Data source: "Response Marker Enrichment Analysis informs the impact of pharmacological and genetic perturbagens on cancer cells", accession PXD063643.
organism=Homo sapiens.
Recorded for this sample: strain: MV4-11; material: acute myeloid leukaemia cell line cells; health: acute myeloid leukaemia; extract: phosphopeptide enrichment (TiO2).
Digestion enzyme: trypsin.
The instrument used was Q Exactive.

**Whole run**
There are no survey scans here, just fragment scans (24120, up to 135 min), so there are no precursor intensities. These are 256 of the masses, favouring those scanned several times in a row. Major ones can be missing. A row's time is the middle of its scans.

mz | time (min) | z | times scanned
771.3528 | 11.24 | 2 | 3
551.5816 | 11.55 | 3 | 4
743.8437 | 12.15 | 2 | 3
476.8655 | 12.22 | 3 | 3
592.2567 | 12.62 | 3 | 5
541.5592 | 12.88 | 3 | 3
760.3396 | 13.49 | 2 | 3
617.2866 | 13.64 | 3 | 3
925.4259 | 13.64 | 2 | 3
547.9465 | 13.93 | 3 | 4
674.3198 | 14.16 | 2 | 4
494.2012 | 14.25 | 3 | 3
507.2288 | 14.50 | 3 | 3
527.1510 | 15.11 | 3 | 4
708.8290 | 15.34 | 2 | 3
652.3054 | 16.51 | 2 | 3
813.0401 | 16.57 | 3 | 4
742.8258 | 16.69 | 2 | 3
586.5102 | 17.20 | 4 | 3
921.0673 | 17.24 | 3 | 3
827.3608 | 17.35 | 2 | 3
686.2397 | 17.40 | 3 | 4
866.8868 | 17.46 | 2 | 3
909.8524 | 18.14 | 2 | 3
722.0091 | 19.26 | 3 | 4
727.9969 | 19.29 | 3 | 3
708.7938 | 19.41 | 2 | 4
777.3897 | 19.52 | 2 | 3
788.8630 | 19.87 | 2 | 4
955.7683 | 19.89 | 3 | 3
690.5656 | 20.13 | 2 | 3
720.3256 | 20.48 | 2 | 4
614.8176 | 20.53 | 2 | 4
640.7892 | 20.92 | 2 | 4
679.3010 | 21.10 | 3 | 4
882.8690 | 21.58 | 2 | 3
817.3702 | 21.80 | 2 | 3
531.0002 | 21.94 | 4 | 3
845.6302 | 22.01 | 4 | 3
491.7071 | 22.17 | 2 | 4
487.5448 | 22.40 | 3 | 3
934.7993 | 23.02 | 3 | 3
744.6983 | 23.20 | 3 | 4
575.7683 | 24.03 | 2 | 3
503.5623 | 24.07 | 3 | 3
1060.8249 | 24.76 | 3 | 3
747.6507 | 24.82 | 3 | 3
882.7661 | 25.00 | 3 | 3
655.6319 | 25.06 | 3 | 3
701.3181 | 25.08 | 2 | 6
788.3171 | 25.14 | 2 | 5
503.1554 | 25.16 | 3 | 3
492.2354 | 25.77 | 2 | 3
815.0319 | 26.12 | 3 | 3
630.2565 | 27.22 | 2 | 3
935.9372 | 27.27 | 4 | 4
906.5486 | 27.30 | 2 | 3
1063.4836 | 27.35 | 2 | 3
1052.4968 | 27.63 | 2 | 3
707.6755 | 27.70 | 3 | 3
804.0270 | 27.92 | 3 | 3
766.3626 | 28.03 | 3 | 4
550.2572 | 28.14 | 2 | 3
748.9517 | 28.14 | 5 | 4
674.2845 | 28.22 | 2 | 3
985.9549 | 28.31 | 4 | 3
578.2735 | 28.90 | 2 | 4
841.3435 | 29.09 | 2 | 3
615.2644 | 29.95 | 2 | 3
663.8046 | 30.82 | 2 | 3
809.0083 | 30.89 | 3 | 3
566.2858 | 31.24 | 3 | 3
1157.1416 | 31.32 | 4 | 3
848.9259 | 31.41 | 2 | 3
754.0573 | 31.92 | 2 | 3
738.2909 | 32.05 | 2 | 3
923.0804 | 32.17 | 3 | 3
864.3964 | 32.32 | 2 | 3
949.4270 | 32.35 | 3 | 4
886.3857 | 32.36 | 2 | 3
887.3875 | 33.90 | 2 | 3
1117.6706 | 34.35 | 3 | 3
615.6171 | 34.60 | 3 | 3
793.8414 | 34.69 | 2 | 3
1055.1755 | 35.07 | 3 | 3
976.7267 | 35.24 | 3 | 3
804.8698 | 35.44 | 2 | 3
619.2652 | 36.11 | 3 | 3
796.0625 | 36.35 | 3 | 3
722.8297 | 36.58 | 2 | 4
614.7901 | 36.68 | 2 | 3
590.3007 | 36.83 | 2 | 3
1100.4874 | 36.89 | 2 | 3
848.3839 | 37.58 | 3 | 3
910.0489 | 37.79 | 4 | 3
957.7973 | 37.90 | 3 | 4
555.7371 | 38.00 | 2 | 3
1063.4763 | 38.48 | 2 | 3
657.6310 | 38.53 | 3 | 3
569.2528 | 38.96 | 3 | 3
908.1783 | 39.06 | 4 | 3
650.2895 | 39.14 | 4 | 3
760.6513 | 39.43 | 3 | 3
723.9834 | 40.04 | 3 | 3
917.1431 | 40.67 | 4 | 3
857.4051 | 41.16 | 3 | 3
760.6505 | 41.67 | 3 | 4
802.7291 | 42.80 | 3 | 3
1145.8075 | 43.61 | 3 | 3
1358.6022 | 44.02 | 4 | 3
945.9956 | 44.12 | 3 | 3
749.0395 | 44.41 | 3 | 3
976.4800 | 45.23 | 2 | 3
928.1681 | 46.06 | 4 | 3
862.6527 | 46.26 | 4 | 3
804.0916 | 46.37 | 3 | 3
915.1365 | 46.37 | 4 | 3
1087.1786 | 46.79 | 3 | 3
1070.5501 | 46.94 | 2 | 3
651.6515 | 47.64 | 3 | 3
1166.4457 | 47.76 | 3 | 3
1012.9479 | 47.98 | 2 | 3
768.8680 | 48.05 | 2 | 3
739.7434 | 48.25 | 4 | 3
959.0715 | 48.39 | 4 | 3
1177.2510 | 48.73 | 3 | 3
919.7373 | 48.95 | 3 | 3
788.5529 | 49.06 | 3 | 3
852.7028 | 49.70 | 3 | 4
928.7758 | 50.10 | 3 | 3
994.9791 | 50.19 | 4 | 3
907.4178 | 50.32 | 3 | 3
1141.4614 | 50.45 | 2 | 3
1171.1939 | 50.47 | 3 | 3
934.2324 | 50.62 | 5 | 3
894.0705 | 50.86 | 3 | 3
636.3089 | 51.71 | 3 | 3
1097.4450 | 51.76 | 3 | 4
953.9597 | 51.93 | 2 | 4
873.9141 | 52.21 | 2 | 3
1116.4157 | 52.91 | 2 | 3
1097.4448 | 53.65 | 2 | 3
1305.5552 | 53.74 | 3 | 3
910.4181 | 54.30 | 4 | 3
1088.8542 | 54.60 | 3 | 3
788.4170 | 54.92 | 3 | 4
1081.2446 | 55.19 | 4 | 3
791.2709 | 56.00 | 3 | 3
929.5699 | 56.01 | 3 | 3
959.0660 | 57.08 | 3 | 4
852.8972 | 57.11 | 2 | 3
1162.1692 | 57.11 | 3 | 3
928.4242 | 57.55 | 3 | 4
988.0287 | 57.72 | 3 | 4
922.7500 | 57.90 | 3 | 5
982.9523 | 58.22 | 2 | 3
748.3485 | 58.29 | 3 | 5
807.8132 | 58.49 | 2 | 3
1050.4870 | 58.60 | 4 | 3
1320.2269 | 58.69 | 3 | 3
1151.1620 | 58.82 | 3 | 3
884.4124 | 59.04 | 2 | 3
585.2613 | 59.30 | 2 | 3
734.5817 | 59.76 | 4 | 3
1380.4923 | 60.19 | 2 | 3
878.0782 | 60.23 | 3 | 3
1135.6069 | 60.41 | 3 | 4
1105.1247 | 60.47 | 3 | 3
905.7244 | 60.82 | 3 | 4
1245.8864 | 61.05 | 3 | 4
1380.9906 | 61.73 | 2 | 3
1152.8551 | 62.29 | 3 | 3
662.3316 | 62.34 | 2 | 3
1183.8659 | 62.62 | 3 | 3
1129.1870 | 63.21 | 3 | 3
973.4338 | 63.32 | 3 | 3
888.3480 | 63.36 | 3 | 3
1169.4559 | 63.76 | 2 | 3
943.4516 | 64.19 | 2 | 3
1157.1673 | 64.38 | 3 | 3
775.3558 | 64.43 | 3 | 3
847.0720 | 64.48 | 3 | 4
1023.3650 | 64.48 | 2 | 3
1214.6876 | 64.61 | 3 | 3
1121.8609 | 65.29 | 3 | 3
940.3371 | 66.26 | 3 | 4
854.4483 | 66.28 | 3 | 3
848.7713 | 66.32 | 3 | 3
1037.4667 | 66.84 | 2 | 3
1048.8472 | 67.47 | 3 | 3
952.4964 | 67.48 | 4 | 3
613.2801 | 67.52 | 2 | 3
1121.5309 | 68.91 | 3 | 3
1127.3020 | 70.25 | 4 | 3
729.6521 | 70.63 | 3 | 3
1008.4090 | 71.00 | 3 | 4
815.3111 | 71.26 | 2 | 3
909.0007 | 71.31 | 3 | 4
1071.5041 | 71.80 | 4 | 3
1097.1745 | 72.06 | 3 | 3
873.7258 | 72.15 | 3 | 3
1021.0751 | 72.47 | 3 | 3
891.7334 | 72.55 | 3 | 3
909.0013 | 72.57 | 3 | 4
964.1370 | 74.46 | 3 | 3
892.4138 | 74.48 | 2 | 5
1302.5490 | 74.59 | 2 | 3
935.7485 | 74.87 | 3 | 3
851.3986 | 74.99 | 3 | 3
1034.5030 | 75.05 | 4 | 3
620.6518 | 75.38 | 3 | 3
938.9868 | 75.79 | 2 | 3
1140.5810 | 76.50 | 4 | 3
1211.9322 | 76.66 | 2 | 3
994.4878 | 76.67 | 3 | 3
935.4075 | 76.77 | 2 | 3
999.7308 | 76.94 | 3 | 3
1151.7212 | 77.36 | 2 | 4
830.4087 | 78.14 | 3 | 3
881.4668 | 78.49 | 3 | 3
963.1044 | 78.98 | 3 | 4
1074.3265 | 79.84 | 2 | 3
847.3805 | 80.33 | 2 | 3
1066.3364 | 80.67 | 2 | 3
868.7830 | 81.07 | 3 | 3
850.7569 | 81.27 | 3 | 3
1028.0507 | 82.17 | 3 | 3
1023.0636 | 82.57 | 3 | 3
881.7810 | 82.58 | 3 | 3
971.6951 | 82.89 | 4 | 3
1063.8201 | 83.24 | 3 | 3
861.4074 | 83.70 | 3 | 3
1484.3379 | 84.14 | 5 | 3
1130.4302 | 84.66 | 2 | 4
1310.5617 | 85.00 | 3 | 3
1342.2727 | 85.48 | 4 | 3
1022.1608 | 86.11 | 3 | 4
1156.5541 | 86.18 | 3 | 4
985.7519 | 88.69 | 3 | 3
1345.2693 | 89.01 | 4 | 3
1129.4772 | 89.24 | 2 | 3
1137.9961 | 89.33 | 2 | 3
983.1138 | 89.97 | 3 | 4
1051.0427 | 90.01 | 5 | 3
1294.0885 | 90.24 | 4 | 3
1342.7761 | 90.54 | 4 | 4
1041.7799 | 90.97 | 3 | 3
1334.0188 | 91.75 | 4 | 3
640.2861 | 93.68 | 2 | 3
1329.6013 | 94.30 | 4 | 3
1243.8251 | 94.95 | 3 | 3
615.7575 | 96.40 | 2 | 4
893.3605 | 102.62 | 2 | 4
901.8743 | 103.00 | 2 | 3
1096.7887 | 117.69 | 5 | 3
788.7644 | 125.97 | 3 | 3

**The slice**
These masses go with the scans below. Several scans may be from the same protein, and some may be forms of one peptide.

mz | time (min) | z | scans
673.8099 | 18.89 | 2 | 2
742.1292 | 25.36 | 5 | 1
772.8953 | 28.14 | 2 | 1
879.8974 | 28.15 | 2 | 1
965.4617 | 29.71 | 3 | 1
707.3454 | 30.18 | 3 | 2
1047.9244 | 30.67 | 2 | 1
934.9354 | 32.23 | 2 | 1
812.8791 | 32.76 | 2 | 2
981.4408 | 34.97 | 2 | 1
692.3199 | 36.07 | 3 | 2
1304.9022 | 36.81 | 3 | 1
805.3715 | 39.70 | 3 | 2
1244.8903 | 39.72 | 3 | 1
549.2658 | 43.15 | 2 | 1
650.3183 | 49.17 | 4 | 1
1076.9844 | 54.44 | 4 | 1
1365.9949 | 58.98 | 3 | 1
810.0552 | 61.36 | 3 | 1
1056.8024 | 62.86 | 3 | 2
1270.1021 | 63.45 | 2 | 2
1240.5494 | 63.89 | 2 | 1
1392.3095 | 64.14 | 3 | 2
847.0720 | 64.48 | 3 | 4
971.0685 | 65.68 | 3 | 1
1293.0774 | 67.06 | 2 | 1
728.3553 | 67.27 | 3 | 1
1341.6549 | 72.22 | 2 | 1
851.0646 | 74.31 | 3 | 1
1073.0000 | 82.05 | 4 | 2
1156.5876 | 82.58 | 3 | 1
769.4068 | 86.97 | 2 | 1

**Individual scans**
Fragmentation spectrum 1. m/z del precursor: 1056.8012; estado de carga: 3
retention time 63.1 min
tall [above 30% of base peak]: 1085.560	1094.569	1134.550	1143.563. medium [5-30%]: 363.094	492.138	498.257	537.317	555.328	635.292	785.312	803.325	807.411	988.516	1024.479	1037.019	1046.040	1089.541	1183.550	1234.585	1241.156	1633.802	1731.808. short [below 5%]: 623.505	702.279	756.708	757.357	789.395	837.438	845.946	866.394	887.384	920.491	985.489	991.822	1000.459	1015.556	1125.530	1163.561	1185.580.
Likeliest peptide: SC(cam)DEPLTPPPHS(ph)PTSMLQLIHDPVS(ph)PR
Confidence: 0.40
Next best: SC(cam)DEPLT(ph)PPPHSPTSMLQLIHDPVS(ph)PR [0.30]; SC(cam)DEPLTPPPHSPTS(ph)MLQLIHDPVS(ph)PR [0.10]
These differ only in where the modification sits.
Protein: Lysine-specific demethylase 2A (KDM2A, Q9Y2K7), if the peptide is right
What each peak is, assuming the first:
| m/z | ion |
|---|---|
| 635.292 | y5 |
| 887.384 | y7 |
| 1000.459 | y8 |
| 1183.550 | y20(2+) |
| 363.094 | b3 |
| 492.138 | b4 |
| 702.279 | b6 |
| 803.325 | b7 |
| 537.317 | y5-H3PO4 |
| 789.395 | y7-H3PO4 |
| 1015.556 | y9-H3PO4 |
| 1134.550 | y20-H3PO4(2+) |
| 785.312 | b7-H2O |

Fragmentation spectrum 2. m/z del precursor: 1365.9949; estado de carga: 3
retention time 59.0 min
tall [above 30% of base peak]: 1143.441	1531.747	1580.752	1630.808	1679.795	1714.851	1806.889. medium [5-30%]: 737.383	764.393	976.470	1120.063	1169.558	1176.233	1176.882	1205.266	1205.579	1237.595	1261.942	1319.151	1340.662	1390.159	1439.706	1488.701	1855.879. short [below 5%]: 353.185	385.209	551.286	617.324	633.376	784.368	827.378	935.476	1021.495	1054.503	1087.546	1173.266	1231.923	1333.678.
Likeliest peptide: LAEAPSPAPTPSPTPVEDLGPQTSTSPGRLS(ph)PDFAEELR at M+1
Confidence: 0.50
Next best: LAEAPSPAPTPSPTPVEDLGPQTSTS(ph)PGRLSPDFAEELR at M+1 [0.35]
These differ only in where the modification sits.
Protein: a variant or close relative of Protein scribble homolog (SCRIB, Q14160)
What each peak is, assuming the first:
| m/z | ion |
|---|---|
| 617.324 | y5 |
| 764.393 | y6 |
| 976.470 | y8 |
| 827.378 | y14(2+) |
| 1169.558 | y21(2+) |
| 1488.701 | y27(2+) |
| 1580.752 | y29(2+) |
| 1679.795 | y31(2+) |
| 1855.879 | y35(2+) |
| 385.209 | b4 |
| 737.383 | b8 |
| 935.476 | b10 |
| 1340.662 | y25-H3PO4(2+) |
| 1439.706 | y27-H3PO4(2+) |
| 1531.747 | y29-H3PO4(2+) |
| 1630.808 | y31-H3PO4(2+) |
| 1714.851 | y33-H3PO4(2+) |
| 1806.889 | y35-H3PO4(2+) |
| 551.286 | b6-H2O |

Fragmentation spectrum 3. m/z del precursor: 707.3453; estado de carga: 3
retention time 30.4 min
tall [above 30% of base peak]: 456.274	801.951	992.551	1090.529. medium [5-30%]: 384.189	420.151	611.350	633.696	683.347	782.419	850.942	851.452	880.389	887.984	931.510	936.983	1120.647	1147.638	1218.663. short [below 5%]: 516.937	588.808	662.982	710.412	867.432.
Likeliest peptide: C(cam)SATPSAQVKPIVSAS(ph)PPSR
Confidence: 0.60
Next best: C(cam)SATPSAQVKPIVSASPPS(ph)R [0.20]; C(cam)SATPSAQVKPIVS(ph)ASPPSR [0.10]
These differ only in where the modification sits.
Protein: RNA-binding protein 33 (RBM33, Q96EV2)
What each peak is, assuming the first:
| m/z | ion |
|---|---|
| 880.389 | y8 |
| 1090.529 | y10 |
| 850.942 | y16(2+) |
| 936.983 | y18(2+) |
| 420.151 | b4 |
| 683.347 | y7-H3PO4 |
| 782.419 | y8-H3PO4 |
| 992.551 | y10-H3PO4 |
| 1120.647 | y11-H3PO4 |
| 801.951 | y16-H3PO4(2+) |
| 931.510 | y19-H3PO4(2+) |
| 384.189 | internal PSAQ |
| 611.350 | internal PSAQVK |

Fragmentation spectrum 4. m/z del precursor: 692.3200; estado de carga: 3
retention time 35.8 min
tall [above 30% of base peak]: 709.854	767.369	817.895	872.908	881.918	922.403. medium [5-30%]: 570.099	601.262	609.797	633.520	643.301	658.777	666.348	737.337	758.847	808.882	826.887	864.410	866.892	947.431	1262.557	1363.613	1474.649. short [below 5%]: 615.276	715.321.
Likeliest peptide: TLQTDSIDSFETQRT(ph)PR
Confidence: 0.60
Next best: TLQTDSIDS(ph)FETQRTPR [0.25]; TLQTDSIDSFET(ph)QRTPR [0.15]
These differ only in where the modification sits.
Protein: Retinoblastoma-associated protein (RB1, P06400)
What each peak is, assuming the first:
| m/z | ion |
|---|---|
| 737.337 | y5 |
| 601.262 | y9(2+) |
| 658.777 | y10(2+) |
| 715.321 | y11(2+) |
| 758.847 | y12(2+) |
| 866.892 | y14(2+) |
| 609.797 | y10-H3PO4(2+) |
| 666.348 | y11-H3PO4(2+) |
| 709.854 | y12-H3PO4(2+) |
| 767.369 | y13-H3PO4(2+) |
| 817.895 | y14-H3PO4(2+) |
| 881.918 | y15-H3PO4(2+) |
| 922.403 | y15-NH3(2+) |

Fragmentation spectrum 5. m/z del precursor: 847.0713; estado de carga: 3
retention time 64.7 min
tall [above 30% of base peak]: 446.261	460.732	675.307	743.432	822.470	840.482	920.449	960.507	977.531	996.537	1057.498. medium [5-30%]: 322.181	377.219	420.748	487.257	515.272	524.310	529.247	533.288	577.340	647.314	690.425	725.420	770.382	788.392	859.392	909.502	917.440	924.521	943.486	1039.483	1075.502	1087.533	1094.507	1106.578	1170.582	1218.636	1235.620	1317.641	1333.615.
Likeliest peptide: T(ph)PSPLVLEGTIEQSSPPLS(ph)PTTK
Confidence: 0.40
Next best: T(ph)PSPLVLEGTIEQSS(ph)PPLSPTTK [0.25]; TPS(ph)PLVLEGTIEQSSPPLS(ph)PTTK [0.20]; TPS(ph)PLVLEGTIEQSS(ph)PPLSPTTK [0.10]
These differ only in where the modification sits.
Protein: Lymphocyte-specific protein 1 (LSP1, P33241)
What each peak is, assuming the first:
| m/z | ion |
|---|---|
| 446.261 | y4 |
| 920.449 | y8 |
| 460.732 | y8(2+) |
| 1094.507 | y10 |
| 1087.533 | y20(2+) |
| 675.307 | b6 |
| 788.392 | b7 |
| 917.440 | b8 |
| 1075.502 | b10 |
| 1317.641 | b12 |
| 725.420 | y7-H3PO4 |
| 822.470 | y8-H3PO4 |
| 909.502 | y9-H3PO4 |
| 996.537 | y10-H3PO4 |
| 1333.615 | y12-H2O |
| 577.340 | b6-H3PO4 |
| 690.425 | b7-H3PO4 |
| 770.382 | b7-H2O |
| 977.531 | b10-H3PO4 |
| 1057.498 | b10-H2O |
| 1170.582 | b11-H2O |
| 647.314 | a6 |

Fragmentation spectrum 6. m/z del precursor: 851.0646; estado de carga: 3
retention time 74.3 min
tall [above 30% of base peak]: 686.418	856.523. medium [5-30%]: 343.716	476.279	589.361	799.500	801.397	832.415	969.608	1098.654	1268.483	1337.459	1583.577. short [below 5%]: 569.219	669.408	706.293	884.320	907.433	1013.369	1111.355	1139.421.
Likeliest peptide: M(ox)RGT(ph)DGAVS(ph)EMVLRSVGAGVVVGK
Confidence: 0.30
Next best: M(ox)RGT(ph)DGAVSEMVLRS(ph)VGAGVVVGK [0.15]; MRGT(ph)DGAVS(ph)EM(ox)VLRSVGAGVVVGK [0.10]; M(ox)RGTDGAVS(ph)EMVLRS(ph)VGAGVVVGK [0.05]
These differ only in where the modification sits.
Protein: Protocadherin alpha-9 (PCDHA9, Q9Y5H5), if the peptide is right
What each peak is, assuming the first:
| m/z | ion |
|---|---|
| 686.418 | y8 |
| 343.716 | y8(2+) |
| 884.320 | b8 |

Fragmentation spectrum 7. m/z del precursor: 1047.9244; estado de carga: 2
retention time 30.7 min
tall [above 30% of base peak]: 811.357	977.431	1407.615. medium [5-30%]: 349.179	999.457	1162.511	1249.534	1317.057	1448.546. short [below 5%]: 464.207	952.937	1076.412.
Likeliest peptide: GGTTSWGTSGQPS(ph)PSYDSSR
Confidence: 0.90
Protein: Transcription factor 12 (TCF12, Q99081)
What each peak is:
| m/z | ion |
|---|---|
| 349.179 | y3 |
| 464.207 | y4 |
| 811.357 | y7 |
| 1448.546 | y13 |
| 977.431 | y9-H3PO4 |
| 1162.511 | y11-H3PO4 |
| 1249.534 | y12-H3PO4 |
| 1407.615 | y14-H3PO4 |

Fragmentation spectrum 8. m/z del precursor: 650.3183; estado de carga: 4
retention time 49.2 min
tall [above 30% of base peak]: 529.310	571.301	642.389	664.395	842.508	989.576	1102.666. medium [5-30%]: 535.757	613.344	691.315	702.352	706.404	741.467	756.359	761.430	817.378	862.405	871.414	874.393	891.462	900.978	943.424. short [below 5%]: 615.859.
Likeliest peptide: KIEEAMDGSET(ph)PQLFTVLPEKR
Confidence: 0.60
Next best: KIEEAMDGS(ph)ETPQLFTVLPEKR [0.40]
These differ only in where the modification sits.
Protein: Splicing factor 3B subunit 2 (SF3B2, Q13435)
What each peak is, assuming the first:
| m/z | ion |
|---|---|
| 529.310 | y4 |
| 642.389 | y5 |
| 741.467 | y6 |
| 842.508 | y7 |
| 989.576 | y8 |
| 1102.666 | y9 |
| 615.859 | y10(2+) |
| 664.395 | y11(2+) |
| 891.462 | y15(2+) |
| 571.301 | b5 |
| 702.352 | b6 |
| 817.378 | b7 |
| 874.393 | b8 |
| 943.424 | b9-H2O |
| 756.359 | b14-H3PO4(2+) |

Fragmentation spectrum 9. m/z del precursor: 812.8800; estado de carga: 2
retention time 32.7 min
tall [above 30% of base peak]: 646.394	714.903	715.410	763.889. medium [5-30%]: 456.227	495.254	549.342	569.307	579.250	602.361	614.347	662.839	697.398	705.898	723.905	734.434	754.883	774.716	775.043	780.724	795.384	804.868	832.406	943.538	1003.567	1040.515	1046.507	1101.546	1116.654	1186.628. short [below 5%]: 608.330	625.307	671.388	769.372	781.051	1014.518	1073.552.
Likeliest peptide: SPQLSLS(ph)PRPAS(ph)PK
Confidence: 0.80
Next best: SPQLS(ph)LSPRPAS(ph)PK [0.05]
These differ only in where the modification sits.
Protein: Protein Wiz (WIZ, O95785)
What each peak is, assuming the first:
| m/z | ion |
|---|---|
| 579.250 | y5 |
| 832.406 | y7 |
| 769.372 | y13(2+) |
| 1046.507 | b9 |
| 734.434 | y7-H3PO4 |
| 1014.518 | y9-H3PO4 |
| 1101.546 | y10-H3PO4 |
| 495.254 | b5-H2O |
| 608.330 | b6-H2O |
| 763.889 | parent-H3PO4(2+) |

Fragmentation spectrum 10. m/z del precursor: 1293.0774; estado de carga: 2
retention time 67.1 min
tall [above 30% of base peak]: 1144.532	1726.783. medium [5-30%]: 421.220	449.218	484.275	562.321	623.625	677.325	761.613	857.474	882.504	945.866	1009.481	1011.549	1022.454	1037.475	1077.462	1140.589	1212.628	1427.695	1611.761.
Likeliest peptide: AQPFGFIDS(ph)DTDAEEERIPATPV
Confidence: 0.85
Protein: Mediator of DNA damage checkpoint protein 1 (MDC1, Q14676)
What each peak is:
| m/z | ion |
|---|---|
| 484.275 | y5 |
| 882.504 | y8 |
| 1011.549 | y9 |
| 1140.589 | y10 |
| 1427.695 | y13 |
| 1611.761 | y15-H3PO4 |
| 1726.783 | y16-H3PO4 |
| 1144.532 | y21-H3PO4(2+) |
| 449.218 | internal PFGF |
| 677.325 | internal PFGFID |

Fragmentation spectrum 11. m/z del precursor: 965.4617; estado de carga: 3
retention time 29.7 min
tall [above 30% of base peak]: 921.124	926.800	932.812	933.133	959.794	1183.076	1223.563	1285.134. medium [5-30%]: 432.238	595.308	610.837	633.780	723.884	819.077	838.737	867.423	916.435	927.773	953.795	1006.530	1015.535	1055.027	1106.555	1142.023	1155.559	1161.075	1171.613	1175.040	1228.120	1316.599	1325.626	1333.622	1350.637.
Likeliest peptide: QVDLESNPQNRS(ph)PESRPSVVYPSTK
Confidence: 0.80
Next best: QVDLES(ph)NPQNRSPESRPSVVYPSTK [0.05]
These differ only in where the modification sits.
Protein: Probable helicase with zinc finger domain (HELZ, P42694)
What each peak is, assuming the first:
| m/z | ion |
|---|---|
| 432.238 | y4 |
| 595.308 | y5 |
| 610.837 | y11(2+) |
| 723.884 | y13(2+) |
| 1055.027 | y18(2+) |
| 1155.559 | y20(2+) |
| 1106.555 | y20-H3PO4(2+) |
| 1285.134 | y23-H3PO4(2+) |
| 1350.637 | b12-H3PO4 |
| 1142.023 | b20-NH3(2+) |
| 1183.076 | b21-H3PO4(2+) |
| 1223.563 | b21-NH3(2+) |
| 1325.626 | b24-H3PO4(2+) |
| 932.812 | parent-H3PO4(3+) |
| 959.794 | parent-NH3(3+) |

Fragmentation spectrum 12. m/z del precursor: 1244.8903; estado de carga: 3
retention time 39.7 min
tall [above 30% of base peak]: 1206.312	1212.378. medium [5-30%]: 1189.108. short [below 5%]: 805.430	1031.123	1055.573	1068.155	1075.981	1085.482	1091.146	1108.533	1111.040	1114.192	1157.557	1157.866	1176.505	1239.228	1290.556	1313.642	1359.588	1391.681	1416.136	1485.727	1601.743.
Likeliest peptide: S(ph)PEGEQEDRPGLHAYEKEDSDEVHLEELSLSK
Confidence: 0.55
Protein: Lymphocyte-specific protein 1 (LSP1, P33241), if the peptide is right
What each peak is:
| m/z | ion |
|---|---|
| 805.430 | y7 |
| 1055.573 | y9 |
| 1485.727 | y13 |
| 1111.040 | y19(2+) |
| 1176.505 | b21-H3PO4(2+) |
| 1290.556 | b23-H3PO4(2+) |
| 1239.228 | parent-NH3(3+) |

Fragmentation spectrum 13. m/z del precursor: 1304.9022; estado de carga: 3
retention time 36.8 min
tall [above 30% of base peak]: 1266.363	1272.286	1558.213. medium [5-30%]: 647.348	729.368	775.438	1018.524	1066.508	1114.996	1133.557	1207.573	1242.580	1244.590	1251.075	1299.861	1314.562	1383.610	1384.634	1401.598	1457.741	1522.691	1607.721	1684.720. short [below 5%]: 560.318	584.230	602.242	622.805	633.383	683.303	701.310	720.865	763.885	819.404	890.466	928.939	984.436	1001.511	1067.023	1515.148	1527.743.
Likeliest peptide: EGETQGVAFEHESPADFQNSQS(ph)PVQDQDKSQLSGR
Confidence: 0.85
Next best: EGETQGVAFEHESPADFQNS(ph)QSPVQDQDKSQLSGR [0.05]
These differ only in where the modification sits.
Protein: RNA-binding protein 6 (RBM6, P78332)
What each peak is, assuming the first:
| m/z | ion |
|---|---|
| 560.318 | y5 |
| 647.348 | y6 |
| 775.438 | y7 |
| 890.466 | y8 |
| 1018.524 | y9 |
| 1133.557 | y10 |
| 1457.741 | y13 |
| 729.368 | y13(2+) |
| 1114.996 | y19(2+) |
| 602.242 | b6 |
| 701.310 | b7 |
| 1314.562 | b12 |
| 1401.598 | b13 |
| 1684.720 | b16 |
| 1001.511 | y9-NH3 |
| 1244.590 | y11-NH3 |
| 622.805 | y11-NH3(2+) |
| 720.865 | y13-NH3(2+) |
| 1607.721 | y14-NH3 |
| 763.885 | y14-H3PO4(2+) |
| 1207.573 | y22-H3PO4(2+) |
| 1251.075 | y23-H3PO4(2+) |
| 584.230 | b6-H2O |
| 683.303 | b7-H2O |

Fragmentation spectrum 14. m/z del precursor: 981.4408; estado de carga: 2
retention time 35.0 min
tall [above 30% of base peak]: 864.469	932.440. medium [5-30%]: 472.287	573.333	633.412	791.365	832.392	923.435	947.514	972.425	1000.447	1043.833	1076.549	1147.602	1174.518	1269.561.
Likeliest peptide: LSSWDQAET(ph)PGHTPSLR
Confidence: 0.90
Protein: Splicing factor 3B subunit 1 (SF3B1, O75533)
What each peak is:
| m/z | ion |
|---|---|
| 472.287 | y4 |
| 573.333 | y5 |
| 864.469 | y8 |
| 1174.518 | y10 |
| 947.514 | y9-H3PO4 |
| 1076.549 | y10-H3PO4 |
| 1147.602 | y11-H3PO4 |
| 832.392 | y15-H3PO4(2+) |
| 1000.447 | b9-H3PO4 |
| 932.440 | parent-H3PO4(2+) |
| 972.425 | parent-H2O(2+) |

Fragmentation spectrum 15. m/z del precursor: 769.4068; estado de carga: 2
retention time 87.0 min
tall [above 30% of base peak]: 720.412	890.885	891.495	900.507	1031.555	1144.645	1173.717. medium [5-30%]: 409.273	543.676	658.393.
Likeliest peptide: T(ph)VLIMELINNVAK
Confidence: 0.90
Protein: ATP synthase F(1) complex subunit beta, mitochondrial (ATP5F1B, P06576)
What each peak is:
| m/z | ion |
|---|---|
| 658.393 | y6 |
| 900.507 | y8 |
| 1031.555 | y9 |
| 1144.645 | y10 |
| 720.412 | parent-H3PO4(2+) |

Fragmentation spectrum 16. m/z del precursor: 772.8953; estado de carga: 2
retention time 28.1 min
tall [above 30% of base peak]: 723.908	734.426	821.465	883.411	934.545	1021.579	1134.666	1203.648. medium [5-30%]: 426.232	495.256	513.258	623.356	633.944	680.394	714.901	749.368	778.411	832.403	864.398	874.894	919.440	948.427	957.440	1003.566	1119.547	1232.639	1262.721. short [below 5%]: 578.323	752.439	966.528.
Likeliest peptide: SPQLSLSPRPAS(ph)PK
Confidence: 0.98
Protein: Protein Wiz (WIZ, O95785)
What each peak is:
| m/z | ion |
|---|---|
| 832.403 | y7 |
| 919.440 | y8 |
| 1119.547 | y10 |
| 1232.639 | y11 |
| 426.232 | b4 |
| 513.258 | b5 |
| 966.528 | b9 |
| 734.426 | y7-H3PO4 |
| 821.465 | y8-H3PO4 |
| 934.545 | y9-H3PO4 |
| 1021.579 | y10-H3PO4 |
| 1134.666 | y11-H3PO4 |
| 1262.721 | y12-H3PO4 |
| 680.394 | y13-H3PO4(2+) |
| 495.256 | b5-H2O |
| 1203.648 | b12-H3PO4 |
| 723.908 | parent-H3PO4(2+) |

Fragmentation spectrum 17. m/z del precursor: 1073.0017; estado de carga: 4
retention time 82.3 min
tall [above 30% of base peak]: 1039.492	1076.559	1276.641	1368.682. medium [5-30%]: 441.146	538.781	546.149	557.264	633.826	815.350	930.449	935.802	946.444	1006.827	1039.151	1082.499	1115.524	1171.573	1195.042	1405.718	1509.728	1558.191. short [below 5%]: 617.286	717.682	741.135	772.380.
Likeliest peptide: ELENAEFIPMPDS(ph)PSPLSAAFSESEKDTLPYEELQGLK
Confidence: 0.55
Next best: ELENAEFIPMPDSPS(ph)PLSAAFSESEKDTLPYEELQGLK [0.05]
These differ only in where the modification sits.
Protein: Serine/threonine-protein kinase Nek9 (NEK9, Q8TD19), if the peptide is right
What each peak is, assuming the first:
| m/z | ion |
|---|---|
| 1076.559 | y9 |
| 538.781 | y9(2+) |
| 1405.718 | y12 |
| 1171.573 | y21(2+) |
| 1276.641 | y23(2+) |
| 1368.682 | y25(2+) |
| 1039.151 | y28(3+) |
| 946.444 | b8 |
| 815.350 | b7-H2O |
| 1039.492 | y28(3+) M+1 |

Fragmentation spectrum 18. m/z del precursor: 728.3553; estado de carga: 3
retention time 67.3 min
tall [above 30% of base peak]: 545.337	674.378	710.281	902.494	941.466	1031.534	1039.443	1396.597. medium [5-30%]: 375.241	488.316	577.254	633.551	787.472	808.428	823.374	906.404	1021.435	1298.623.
Likeliest peptide: RAS(ph)LSDLTDLEDIEGLTVR
Confidence: 0.55
Next best: RASLS(ph)DLTDLEDIEGLTVR [0.40]
These differ only in where the modification sits.
Protein: E3 ubiquitin-protein ligase rififylin (RFFL, Q8WZ73)
What each peak is, assuming the first:
| m/z | ion |
|---|---|
| 375.241 | y3 |
| 488.316 | y4 |
| 545.337 | y5 |
| 674.378 | y6 |
| 787.472 | y7 |
| 902.494 | y8 |
| 1031.534 | y9 |
| 710.281 | b6 |
| 823.374 | b7 |
| 1039.443 | b9 |
| 1396.597 | b12 |
| 577.254 | b5-H2O |
| 906.404 | b8-H2O |
| 941.466 | b9-H3PO4 |
| 1021.435 | b9-H2O |
| 1298.623 | b12-H3PO4 |

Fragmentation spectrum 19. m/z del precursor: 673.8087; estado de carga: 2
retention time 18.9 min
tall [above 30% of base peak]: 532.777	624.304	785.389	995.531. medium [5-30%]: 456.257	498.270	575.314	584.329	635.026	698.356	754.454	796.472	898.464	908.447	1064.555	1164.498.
Likeliest peptide: SPS(ph)PISNQPSPR
Confidence: 0.95
Next best: S(ph)PSPISNQPSPR [0.05]
These differ only in where the modification sits.
Protein: TGF-beta-activated kinase 1 and MAP3K7-binding protein 3 (TAB3, Q8N5C8)
What each peak is, assuming the first:
| m/z | ion |
|---|---|
| 456.257 | y4 |
| 698.356 | y6 |
| 785.389 | y7 |
| 898.464 | y8 |
| 995.531 | y9 |
| 498.270 | y9(2+) |
| 1064.555 | y10-H3PO4 |
| 532.777 | y10-H3PO4(2+) |

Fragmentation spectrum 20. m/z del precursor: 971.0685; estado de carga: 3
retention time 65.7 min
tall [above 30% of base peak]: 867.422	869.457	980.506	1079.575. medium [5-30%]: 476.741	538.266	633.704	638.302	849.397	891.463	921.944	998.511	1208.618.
Likeliest peptide: NPPPQDYESDDDS(ph)YEVLDLTEYAR
Confidence: 0.20
Next best: NPPPQDYES(ph)DDDSYEVLDLTEYAR [0.15]; NPPPQDY(ph)ESDDDSYEVLDLTEYAR [0.15]; NPPPQDYESDDDSY(ph)EVLDLTEYAR [0.10]
These differ only in where the modification sits.
Protein: FUN14 domain-containing protein 1 (FUNDC1, Q8IVP5), if the peptide is right
What each peak is, assuming the first:
| m/z | ion |
|---|---|
| 538.266 | y4 |
| 867.422 | y7 |
| 980.506 | y8 |
| 1079.575 | y9 |
| 1208.618 | y10 |

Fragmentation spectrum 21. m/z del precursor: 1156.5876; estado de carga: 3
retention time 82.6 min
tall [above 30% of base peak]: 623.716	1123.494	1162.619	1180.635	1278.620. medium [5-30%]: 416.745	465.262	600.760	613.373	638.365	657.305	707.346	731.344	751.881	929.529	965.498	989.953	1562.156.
Likeliest peptide: ALRPEAPPPPPPAFSFQEFLPSLNSS(ph)PLDIR
Confidence: 0.40
Next best: ALRPEAPPPPPPAFSFQEFLPSLNS(ph)SPLDIR [0.10]; ALRPEAPPPPPPAFSFQEFLPS(ph)LNSSPLDIR [0.05]
These differ only in where the modification sits.
Protein: GEM-interacting protein (GMIP, Q9P107), if the peptide is right
What each peak is, assuming the first:
| m/z | ion |
|---|---|
| 613.373 | y5 |
| 1278.620 | y11 |
| 638.365 | b6 |
| 416.745 | b8(2+) |
| 929.529 | b9 |
| 465.262 | b9(2+) |
| 965.498 | b18(2+) |
| 1180.635 | y11-H3PO4 |

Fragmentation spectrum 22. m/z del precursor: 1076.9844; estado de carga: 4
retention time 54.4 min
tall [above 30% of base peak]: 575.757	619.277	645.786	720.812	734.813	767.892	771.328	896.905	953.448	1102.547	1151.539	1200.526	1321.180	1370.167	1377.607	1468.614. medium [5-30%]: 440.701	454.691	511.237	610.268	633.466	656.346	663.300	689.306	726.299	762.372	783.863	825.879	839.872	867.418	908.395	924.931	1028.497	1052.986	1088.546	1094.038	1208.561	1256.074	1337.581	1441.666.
Likeliest peptide: DREGPTDHLESAC(cam)PLNLPLQN(deam)NHTAADMY(ph)LS(ph)PVRSPK
Confidence: 0.70
Next best: DREGPTDHLESAC(cam)PLNLPLQNN(deam)HTAADMY(ph)LS(ph)PVRSPK [0.10]; DREGPTDHLESAC(cam)PLNLPLQ(deam)NNHTAADMY(ph)LS(ph)PVRSPK [0.10]
Protein: Retinoblastoma-associated protein (RB1, P06400)
What each peak is, assuming the first:
| m/z | ion |
|---|---|
| 1337.581 | y10 |
| 1200.526 | y20(2+) |
| 771.328 | b7 |
| 908.395 | b8 |
| 454.691 | b8(2+) |
| 511.237 | b9(2+) |
| 575.757 | b10(2+) |
| 619.277 | b11(2+) |
| 1468.614 | b13 |
| 734.813 | b13(2+) |
| 839.872 | b15(2+) |
| 896.905 | b16(2+) |
| 953.448 | b17(2+) |
| 924.931 | y16-H3PO4(2+) |
| 1151.539 | y20-H3PO4(2+) |
| 1370.167 | y24-H3PO4(2+) |
| 610.268 | b11-H2O(2+) |
| 645.786 | b12-H2O(2+) |
| 726.299 | b13-NH3(2+) |

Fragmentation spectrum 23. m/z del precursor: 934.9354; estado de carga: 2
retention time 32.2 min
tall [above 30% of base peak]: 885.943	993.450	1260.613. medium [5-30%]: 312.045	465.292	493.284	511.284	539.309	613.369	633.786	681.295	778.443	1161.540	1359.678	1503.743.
Likeliest peptide: APVGSVVS(ph)VPSQSSASSDK
Confidence: 0.90
Protein: Arf-GAP domain and FG repeat-containing protein 1 (AGFG1, P52594)
What each peak is:
| m/z | ion |
|---|---|
| 681.295 | y7 |
| 993.450 | y10 |
| 511.284 | b6 |
| 1161.540 | y12-H3PO4 |
| 1260.613 | y13-H3PO4 |
| 1359.678 | y14-H3PO4 |
| 1503.743 | y16-H3PO4 |
| 493.284 | b6-H2O |
| 778.443 | b9-H3PO4 |
| 885.943 | parent-H3PO4(2+) |

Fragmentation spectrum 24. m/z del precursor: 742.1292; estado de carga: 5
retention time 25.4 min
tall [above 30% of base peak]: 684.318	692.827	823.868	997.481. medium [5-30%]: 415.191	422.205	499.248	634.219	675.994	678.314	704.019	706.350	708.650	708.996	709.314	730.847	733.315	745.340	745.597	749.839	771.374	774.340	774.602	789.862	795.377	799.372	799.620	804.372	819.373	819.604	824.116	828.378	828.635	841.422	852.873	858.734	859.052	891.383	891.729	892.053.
Likeliest peptide: IWDPTPSHT(ph)PAGAATPGRGDT(ph)PGHATPGHGGATSSAR
Confidence: 0.10
Next best: IWDPT(ph)PSHTPAGAATPGRGDT(ph)PGHATPGHGGATSSAR [0.10]; IWDPTPSHT(ph)PAGAAT(ph)PGRGDTPGHATPGHGGATSSAR [0.05]; IWDPT(ph)PSHT(ph)PAGAATPGRGDTPGHATPGHGGATSSAR [0.05]
These differ only in where the modification sits.
Protein: Splicing factor 3B subunit 1 (SF3B1, O75533), if the peptide is right
What each peak is, assuming the first:
| m/z | ion |
|---|---|
| 706.350 | y8 |
| 422.205 | y9(2+) |
| 997.481 | y11 |
| 499.248 | y11(2+) |
| 730.847 | y16(2+) |
| 708.650 | y22(3+) |
| 415.191 | b3 |
| 692.827 | b14-H3PO4(2+) |

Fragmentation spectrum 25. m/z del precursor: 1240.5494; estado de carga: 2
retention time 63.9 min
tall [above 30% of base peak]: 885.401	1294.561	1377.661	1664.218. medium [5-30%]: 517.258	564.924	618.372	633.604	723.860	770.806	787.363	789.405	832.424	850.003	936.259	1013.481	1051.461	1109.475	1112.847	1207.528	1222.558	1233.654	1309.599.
Likeliest peptide: none found

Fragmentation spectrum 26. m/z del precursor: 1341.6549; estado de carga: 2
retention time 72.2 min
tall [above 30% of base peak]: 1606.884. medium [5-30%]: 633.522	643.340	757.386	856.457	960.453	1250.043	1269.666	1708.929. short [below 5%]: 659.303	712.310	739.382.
Likeliest peptide: SSGTASSVAFT(ph)PLQGLEIVNPQAAEK
Confidence: 0.15
Next best: SSGTASS(ph)VAFTPLQGLEIVNPQAAEK [0.10]; SSGTAS(ph)SVAFTPLQGLEIVNPQAAEK [0.10]; S(ph)SGTASSVAFTPLQGLEIVNPQAAEK [0.10]
These differ only in where the modification sits.
Protein: U4/U6 small nuclear ribonucleoprotein Prp31 (PRPF31, Q8WWY3), if the peptide is right
What each peak is, assuming the first:
| m/z | ion |
|---|---|
| 643.340 | y6 |
| 757.386 | y7 |
| 856.457 | y8 |
| 1606.884 | y15 |
| 739.382 | y7-H2O |
| 659.303 | b8-H2O |

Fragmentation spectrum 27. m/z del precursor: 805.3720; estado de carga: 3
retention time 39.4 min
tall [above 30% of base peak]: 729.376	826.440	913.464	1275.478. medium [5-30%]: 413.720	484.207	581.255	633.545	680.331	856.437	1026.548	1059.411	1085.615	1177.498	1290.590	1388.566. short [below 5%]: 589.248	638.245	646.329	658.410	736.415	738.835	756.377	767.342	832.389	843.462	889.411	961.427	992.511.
Likeliest peptide: AFKTES(ph)GEETDLISPPQEEVK
Confidence: 0.60
Next best: AFKT(ph)ESGEETDLISPPQEEVK [0.30]
These differ only in where the modification sits.
Protein: Trans-Golgi network integral membrane protein 2 (TGOLN2, O43493)
What each peak is, assuming the first:
| m/z | ion |
|---|---|
| 729.376 | y6 |
| 826.440 | y7 |
| 413.720 | y7(2+) |
| 913.464 | y8 |
| 1026.548 | y9 |
| 1059.411 | b9 |
| 1275.478 | b11 |
| 638.245 | b11(2+) |
| 1388.566 | b12 |
| 832.389 | b8-H3PO4 |
| 961.427 | b9-H3PO4 |
| 1177.498 | b11-H3PO4 |
| 1290.590 | b12-H3PO4 |
| 484.207 | internal PQEE |
| 581.255 | internal PPQEE |
| 680.331 | internal PPQEEV |

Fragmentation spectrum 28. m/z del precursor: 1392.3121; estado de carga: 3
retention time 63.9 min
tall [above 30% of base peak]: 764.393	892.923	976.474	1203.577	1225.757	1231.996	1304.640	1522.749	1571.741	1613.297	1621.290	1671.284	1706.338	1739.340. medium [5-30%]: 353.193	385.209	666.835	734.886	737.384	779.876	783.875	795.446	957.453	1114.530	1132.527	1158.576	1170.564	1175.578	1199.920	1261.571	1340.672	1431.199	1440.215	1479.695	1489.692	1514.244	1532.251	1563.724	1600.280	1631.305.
Likeliest peptide: LAEAPSPAPTPSPT(ph)PVEDLGPQTSTSPGRLS(ph)PDFAEELR
Confidence: 0.45
Next best: LAEAPSPAPTPSPTPVEDLGPQTSTS(ph)PGRLS(ph)PDFAEELR [0.20]; LAEAPSPAPTPS(ph)PTPVEDLGPQTSTSPGRLS(ph)PDFAEELR [0.15]; LAEAPSPAPTPSPTPVEDLGPQTS(ph)TSPGRLS(ph)PDFAEELR [0.05]
These differ only in where the modification sits.
Protein: a variant or close relative of Protein scribble homolog (SCRIB, Q14160)
What each peak is, assuming the first:
| m/z | ion |
|---|---|
| 764.393 | y6 |
| 976.474 | y8 |
| 783.875 | y13(2+) |
| 385.209 | b4 |
| 737.384 | b8 |
| 1158.576 | y10-H3PO4 |
| 734.886 | y13-H3PO4(2+) |
| 1340.672 | y25-H3PO4(2+) |
| 1479.695 | y27-H3PO4(2+) |
| 1571.741 | y29-H3PO4(2+) |

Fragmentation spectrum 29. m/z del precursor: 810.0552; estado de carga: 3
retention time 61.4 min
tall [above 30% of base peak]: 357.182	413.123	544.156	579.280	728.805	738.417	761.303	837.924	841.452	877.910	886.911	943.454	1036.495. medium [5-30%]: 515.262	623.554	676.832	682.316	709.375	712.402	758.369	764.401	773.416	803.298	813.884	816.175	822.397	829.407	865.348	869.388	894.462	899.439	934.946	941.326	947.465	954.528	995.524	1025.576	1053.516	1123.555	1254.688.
Likeliest peptide: IDQWLEQYTQAIETAGRT(ph)PK
Confidence: 0.65
Next best: IDQWLEQYTQAIET(ph)AGRTPK [0.35]
These differ only in where the modification sits.
Protein: Lymphocyte-specific protein 1 (LSP1, P33241)
What each peak is, assuming the first:
| m/z | ion |
|---|---|
| 1123.555 | y10 |
| 676.832 | y12(2+) |
| 758.369 | y13(2+) |
| 822.397 | y14(2+) |
| 886.911 | y15(2+) |
| 943.454 | y16(2+) |
| 1036.495 | y17(2+) |
| 357.182 | b3 |
| 712.402 | y7-H3PO4 |
| 841.452 | y8-H3PO4 |
| 954.528 | y9-H3PO4 |
| 1025.576 | y10-H3PO4 |
| 1254.688 | y12-H3PO4 |
| 709.375 | y13-H3PO4(2+) |
| 773.416 | y14-H3PO4(2+) |
| 813.884 | y14-NH3(2+) |
| 837.924 | y15-H3PO4(2+) |
| 877.910 | y15-H2O(2+) |
| 894.462 | y16-H3PO4(2+) |
| 934.946 | y16-NH3(2+) |

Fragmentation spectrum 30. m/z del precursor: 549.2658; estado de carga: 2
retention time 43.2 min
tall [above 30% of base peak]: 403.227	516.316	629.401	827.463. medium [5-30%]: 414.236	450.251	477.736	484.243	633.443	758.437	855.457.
Likeliest peptide: TAS(ph)ELLLDR
Confidence: 0.98
Protein: Piezo-type mechanosensitive ion channel component 1 (PIEZO1, Q92508)
What each peak is:
| m/z | ion |
|---|---|
| 403.227 | y3 |
| 516.316 | y4 |
| 629.401 | y5 |
| 758.437 | y6 |
| 827.463 | y7-H3PO4 |
| 414.236 | y7-H3PO4(2+) |
| 484.243 | b5-H3PO4 |

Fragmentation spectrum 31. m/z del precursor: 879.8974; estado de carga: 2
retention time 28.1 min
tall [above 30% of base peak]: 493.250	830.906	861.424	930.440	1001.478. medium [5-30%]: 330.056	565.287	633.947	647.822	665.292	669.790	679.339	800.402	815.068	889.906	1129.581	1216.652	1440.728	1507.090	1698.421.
Likeliest peptide: AMTVEKAS(ph)PVGDGNFR
Confidence: 0.90
Protein: C2 domain-containing protein 5 (C2CD5, Q86YS7)
What each peak is:
| m/z | ion |
|---|---|
| 493.250 | y4 |
| 665.292 | y6 |
| 861.424 | y8 |
| 930.440 | y9-H3PO4 |
| 1001.478 | y10-H3PO4 |
| 1129.581 | y11-H3PO4 |
| 565.287 | y11-H3PO4(2+) |
| 669.790 | y12-H2O(2+) |
| 679.339 | y13-H3PO4(2+) |
| 800.402 | b8-H3PO4 |
| 830.906 | parent-H3PO4(2+) |

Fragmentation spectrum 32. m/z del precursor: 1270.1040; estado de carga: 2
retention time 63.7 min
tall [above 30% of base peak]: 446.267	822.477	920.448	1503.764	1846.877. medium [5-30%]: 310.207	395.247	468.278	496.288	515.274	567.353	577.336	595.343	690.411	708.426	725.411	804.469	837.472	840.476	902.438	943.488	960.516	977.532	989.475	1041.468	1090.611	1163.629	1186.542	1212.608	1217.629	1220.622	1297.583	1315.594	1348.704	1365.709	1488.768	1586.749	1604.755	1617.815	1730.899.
Likeliest peptide: TPSPLVLEGTIEQSS(ph)PPLS(ph)PTTK
Confidence: 0.85
Protein: Lymphocyte-specific protein 1 (LSP1, P33241)
What each peak is:
| m/z | ion |
|---|---|
| 446.267 | y4 |
| 920.448 | y8 |
| 595.343 | b6 |
| 708.426 | b7 |
| 837.472 | b8 |
| 1365.709 | b13 |
| 515.274 | y5-H3PO4 |
| 725.411 | y7-H3PO4 |
| 822.477 | y8-H3PO4 |
| 902.438 | y8-H2O |
| 989.475 | y9-H3PO4 |
| 1604.755 | y15-H3PO4 |
| 1846.877 | y17-H3PO4 |
| 577.336 | b6-H2O |
| 690.411 | b7-H2O |
| 977.532 | b10-H2O |
| 1090.611 | b11-H2O |
| 1348.704 | b13-NH3 |
| 567.353 | a6 |

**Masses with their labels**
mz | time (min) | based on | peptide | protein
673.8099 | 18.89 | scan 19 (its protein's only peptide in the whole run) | SPS(ph)PISNQPSPR (site uncertain) | TAB3 (rests on one peptide)
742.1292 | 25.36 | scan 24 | IWDPTPSHT(ph)PAGAATPGRGDT(ph)PGHATPGHGGATSSAR (only a guess) | SF3B1, if the peptide is right
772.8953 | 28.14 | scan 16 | SPQLSLSPRPAS(ph)PK | WIZ
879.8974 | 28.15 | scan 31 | AMTVEKAS(ph)PVGDGNFR | C2CD5
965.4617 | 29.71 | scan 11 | QVDLESNPQNRS(ph)PESRPSVVYPSTK (site uncertain) | HELZ
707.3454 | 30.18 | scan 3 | C(cam)SATPSAQVKPIVSAS(ph)PPSR (site uncertain) | RBM33
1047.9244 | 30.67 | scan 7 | GGTTSWGTSGQPS(ph)PSYDSSR | TCF12
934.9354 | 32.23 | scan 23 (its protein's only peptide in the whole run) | APVGSVVS(ph)VPSQSSASSDK | AGFG1 (rests on one peptide)
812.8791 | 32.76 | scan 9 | SPQLSLS(ph)PRPAS(ph)PK (site uncertain) | WIZ
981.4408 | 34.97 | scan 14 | LSSWDQAET(ph)PGHTPSLR | SF3B1
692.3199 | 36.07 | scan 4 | TLQTDSIDSFETQRT(ph)PR (site uncertain) | RB1
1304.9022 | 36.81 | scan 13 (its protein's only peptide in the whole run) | EGETQGVAFEHESPADFQNSQS(ph)PVQDQDKSQLSGR (site uncertain) | RBM6 (rests on one peptide)
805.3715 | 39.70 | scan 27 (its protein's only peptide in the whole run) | AFKTES(ph)GEETDLISPPQEEVK (site uncertain) | TGOLN2 (rests on one peptide)
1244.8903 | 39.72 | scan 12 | S(ph)PEGEQEDRPGLHAYEKEDSDEVHLEELSLSK (uncertain) | LSP1, if the peptide is right
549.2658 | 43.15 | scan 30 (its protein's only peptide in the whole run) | TAS(ph)ELLLDR | PIEZO1 (rests on one peptide)
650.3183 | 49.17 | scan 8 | KIEEAMDGSET(ph)PQLFTVLPEKR (site uncertain) | SF3B2
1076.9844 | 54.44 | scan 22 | DREGPTDHLESAC(cam)PLNLPLQN(deam)NHTAADMY(ph)LS(ph)PVRSPK (uncertain) | RB1
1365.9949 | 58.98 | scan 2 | LAEAPSPAPTPSPTPVEDLGPQTSTSPGRLS(ph)PDFAEELR at M+1 (site uncertain) | a variant or close relative of SCRIB
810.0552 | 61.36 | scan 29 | IDQWLEQYTQAIETAGRT(ph)PK (site uncertain) | LSP1
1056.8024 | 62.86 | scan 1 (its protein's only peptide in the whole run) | SC(cam)DEPLTPPPHS(ph)PTSMLQLIHDPVS(ph)PR (only a guess) | KDM2A, if the peptide is right (rests on one peptide)
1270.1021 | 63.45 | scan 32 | TPSPLVLEGTIEQSS(ph)PPLS(ph)PTTK | LSP1
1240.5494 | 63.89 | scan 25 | unassigned | -
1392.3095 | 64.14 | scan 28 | LAEAPSPAPTPSPT(ph)PVEDLGPQTSTSPGRLS(ph)PDFAEELR (site uncertain) | a variant or close relative of SCRIB
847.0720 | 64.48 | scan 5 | T(ph)PSPLVLEGTIEQSSPPLS(ph)PTTK (site uncertain) | LSP1
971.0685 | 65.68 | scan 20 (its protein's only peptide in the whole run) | NPPPQDYESDDDS(ph)YEVLDLTEYAR (only a guess) | FUNDC1, if the peptide is right (rests on one peptide)
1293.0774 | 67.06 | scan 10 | AQPFGFIDS(ph)DTDAEEERIPATPV | MDC1
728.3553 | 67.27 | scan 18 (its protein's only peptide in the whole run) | RAS(ph)LSDLTDLEDIEGLTVR (site uncertain) | RFFL (rests on one peptide)
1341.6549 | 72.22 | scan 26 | SSGTASSVAFT(ph)PLQGLEIVNPQAAEK (only a guess) | PRPF31, if the peptide is right
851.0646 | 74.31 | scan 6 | M(ox)RGT(ph)DGAVS(ph)EMVLRSVGAGVVVGK (only a guess) | PCDHA9, if the peptide is right
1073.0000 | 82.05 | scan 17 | ELENAEFIPMPDS(ph)PSPLSAAFSESEKDTLPYEELQGLK (uncertain) | NEK9, if the peptide is right
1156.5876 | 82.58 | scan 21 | ALRPEAPPPPPPAFSFQEFLPSLNSS(ph)PLDIR (only a guess) | GMIP, if the peptide is right
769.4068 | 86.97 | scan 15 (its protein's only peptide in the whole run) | T(ph)VLIMELINNVAK | ATP5F1B (rests on one peptide)

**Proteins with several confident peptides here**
- Scans 4 and 22: 2 peptides of Retinoblastoma-associated protein (RB1, P06400). These scans cover residues 342-358 and 578-614 of its 928 residues.
- Scans 5, 29 and 32: 2 peptides of Lymphocyte-specific protein 1 (LSP1, P33241). These scans cover residues 175-197 and 227-246 of its 339 residues. Scan 12 may belong here too.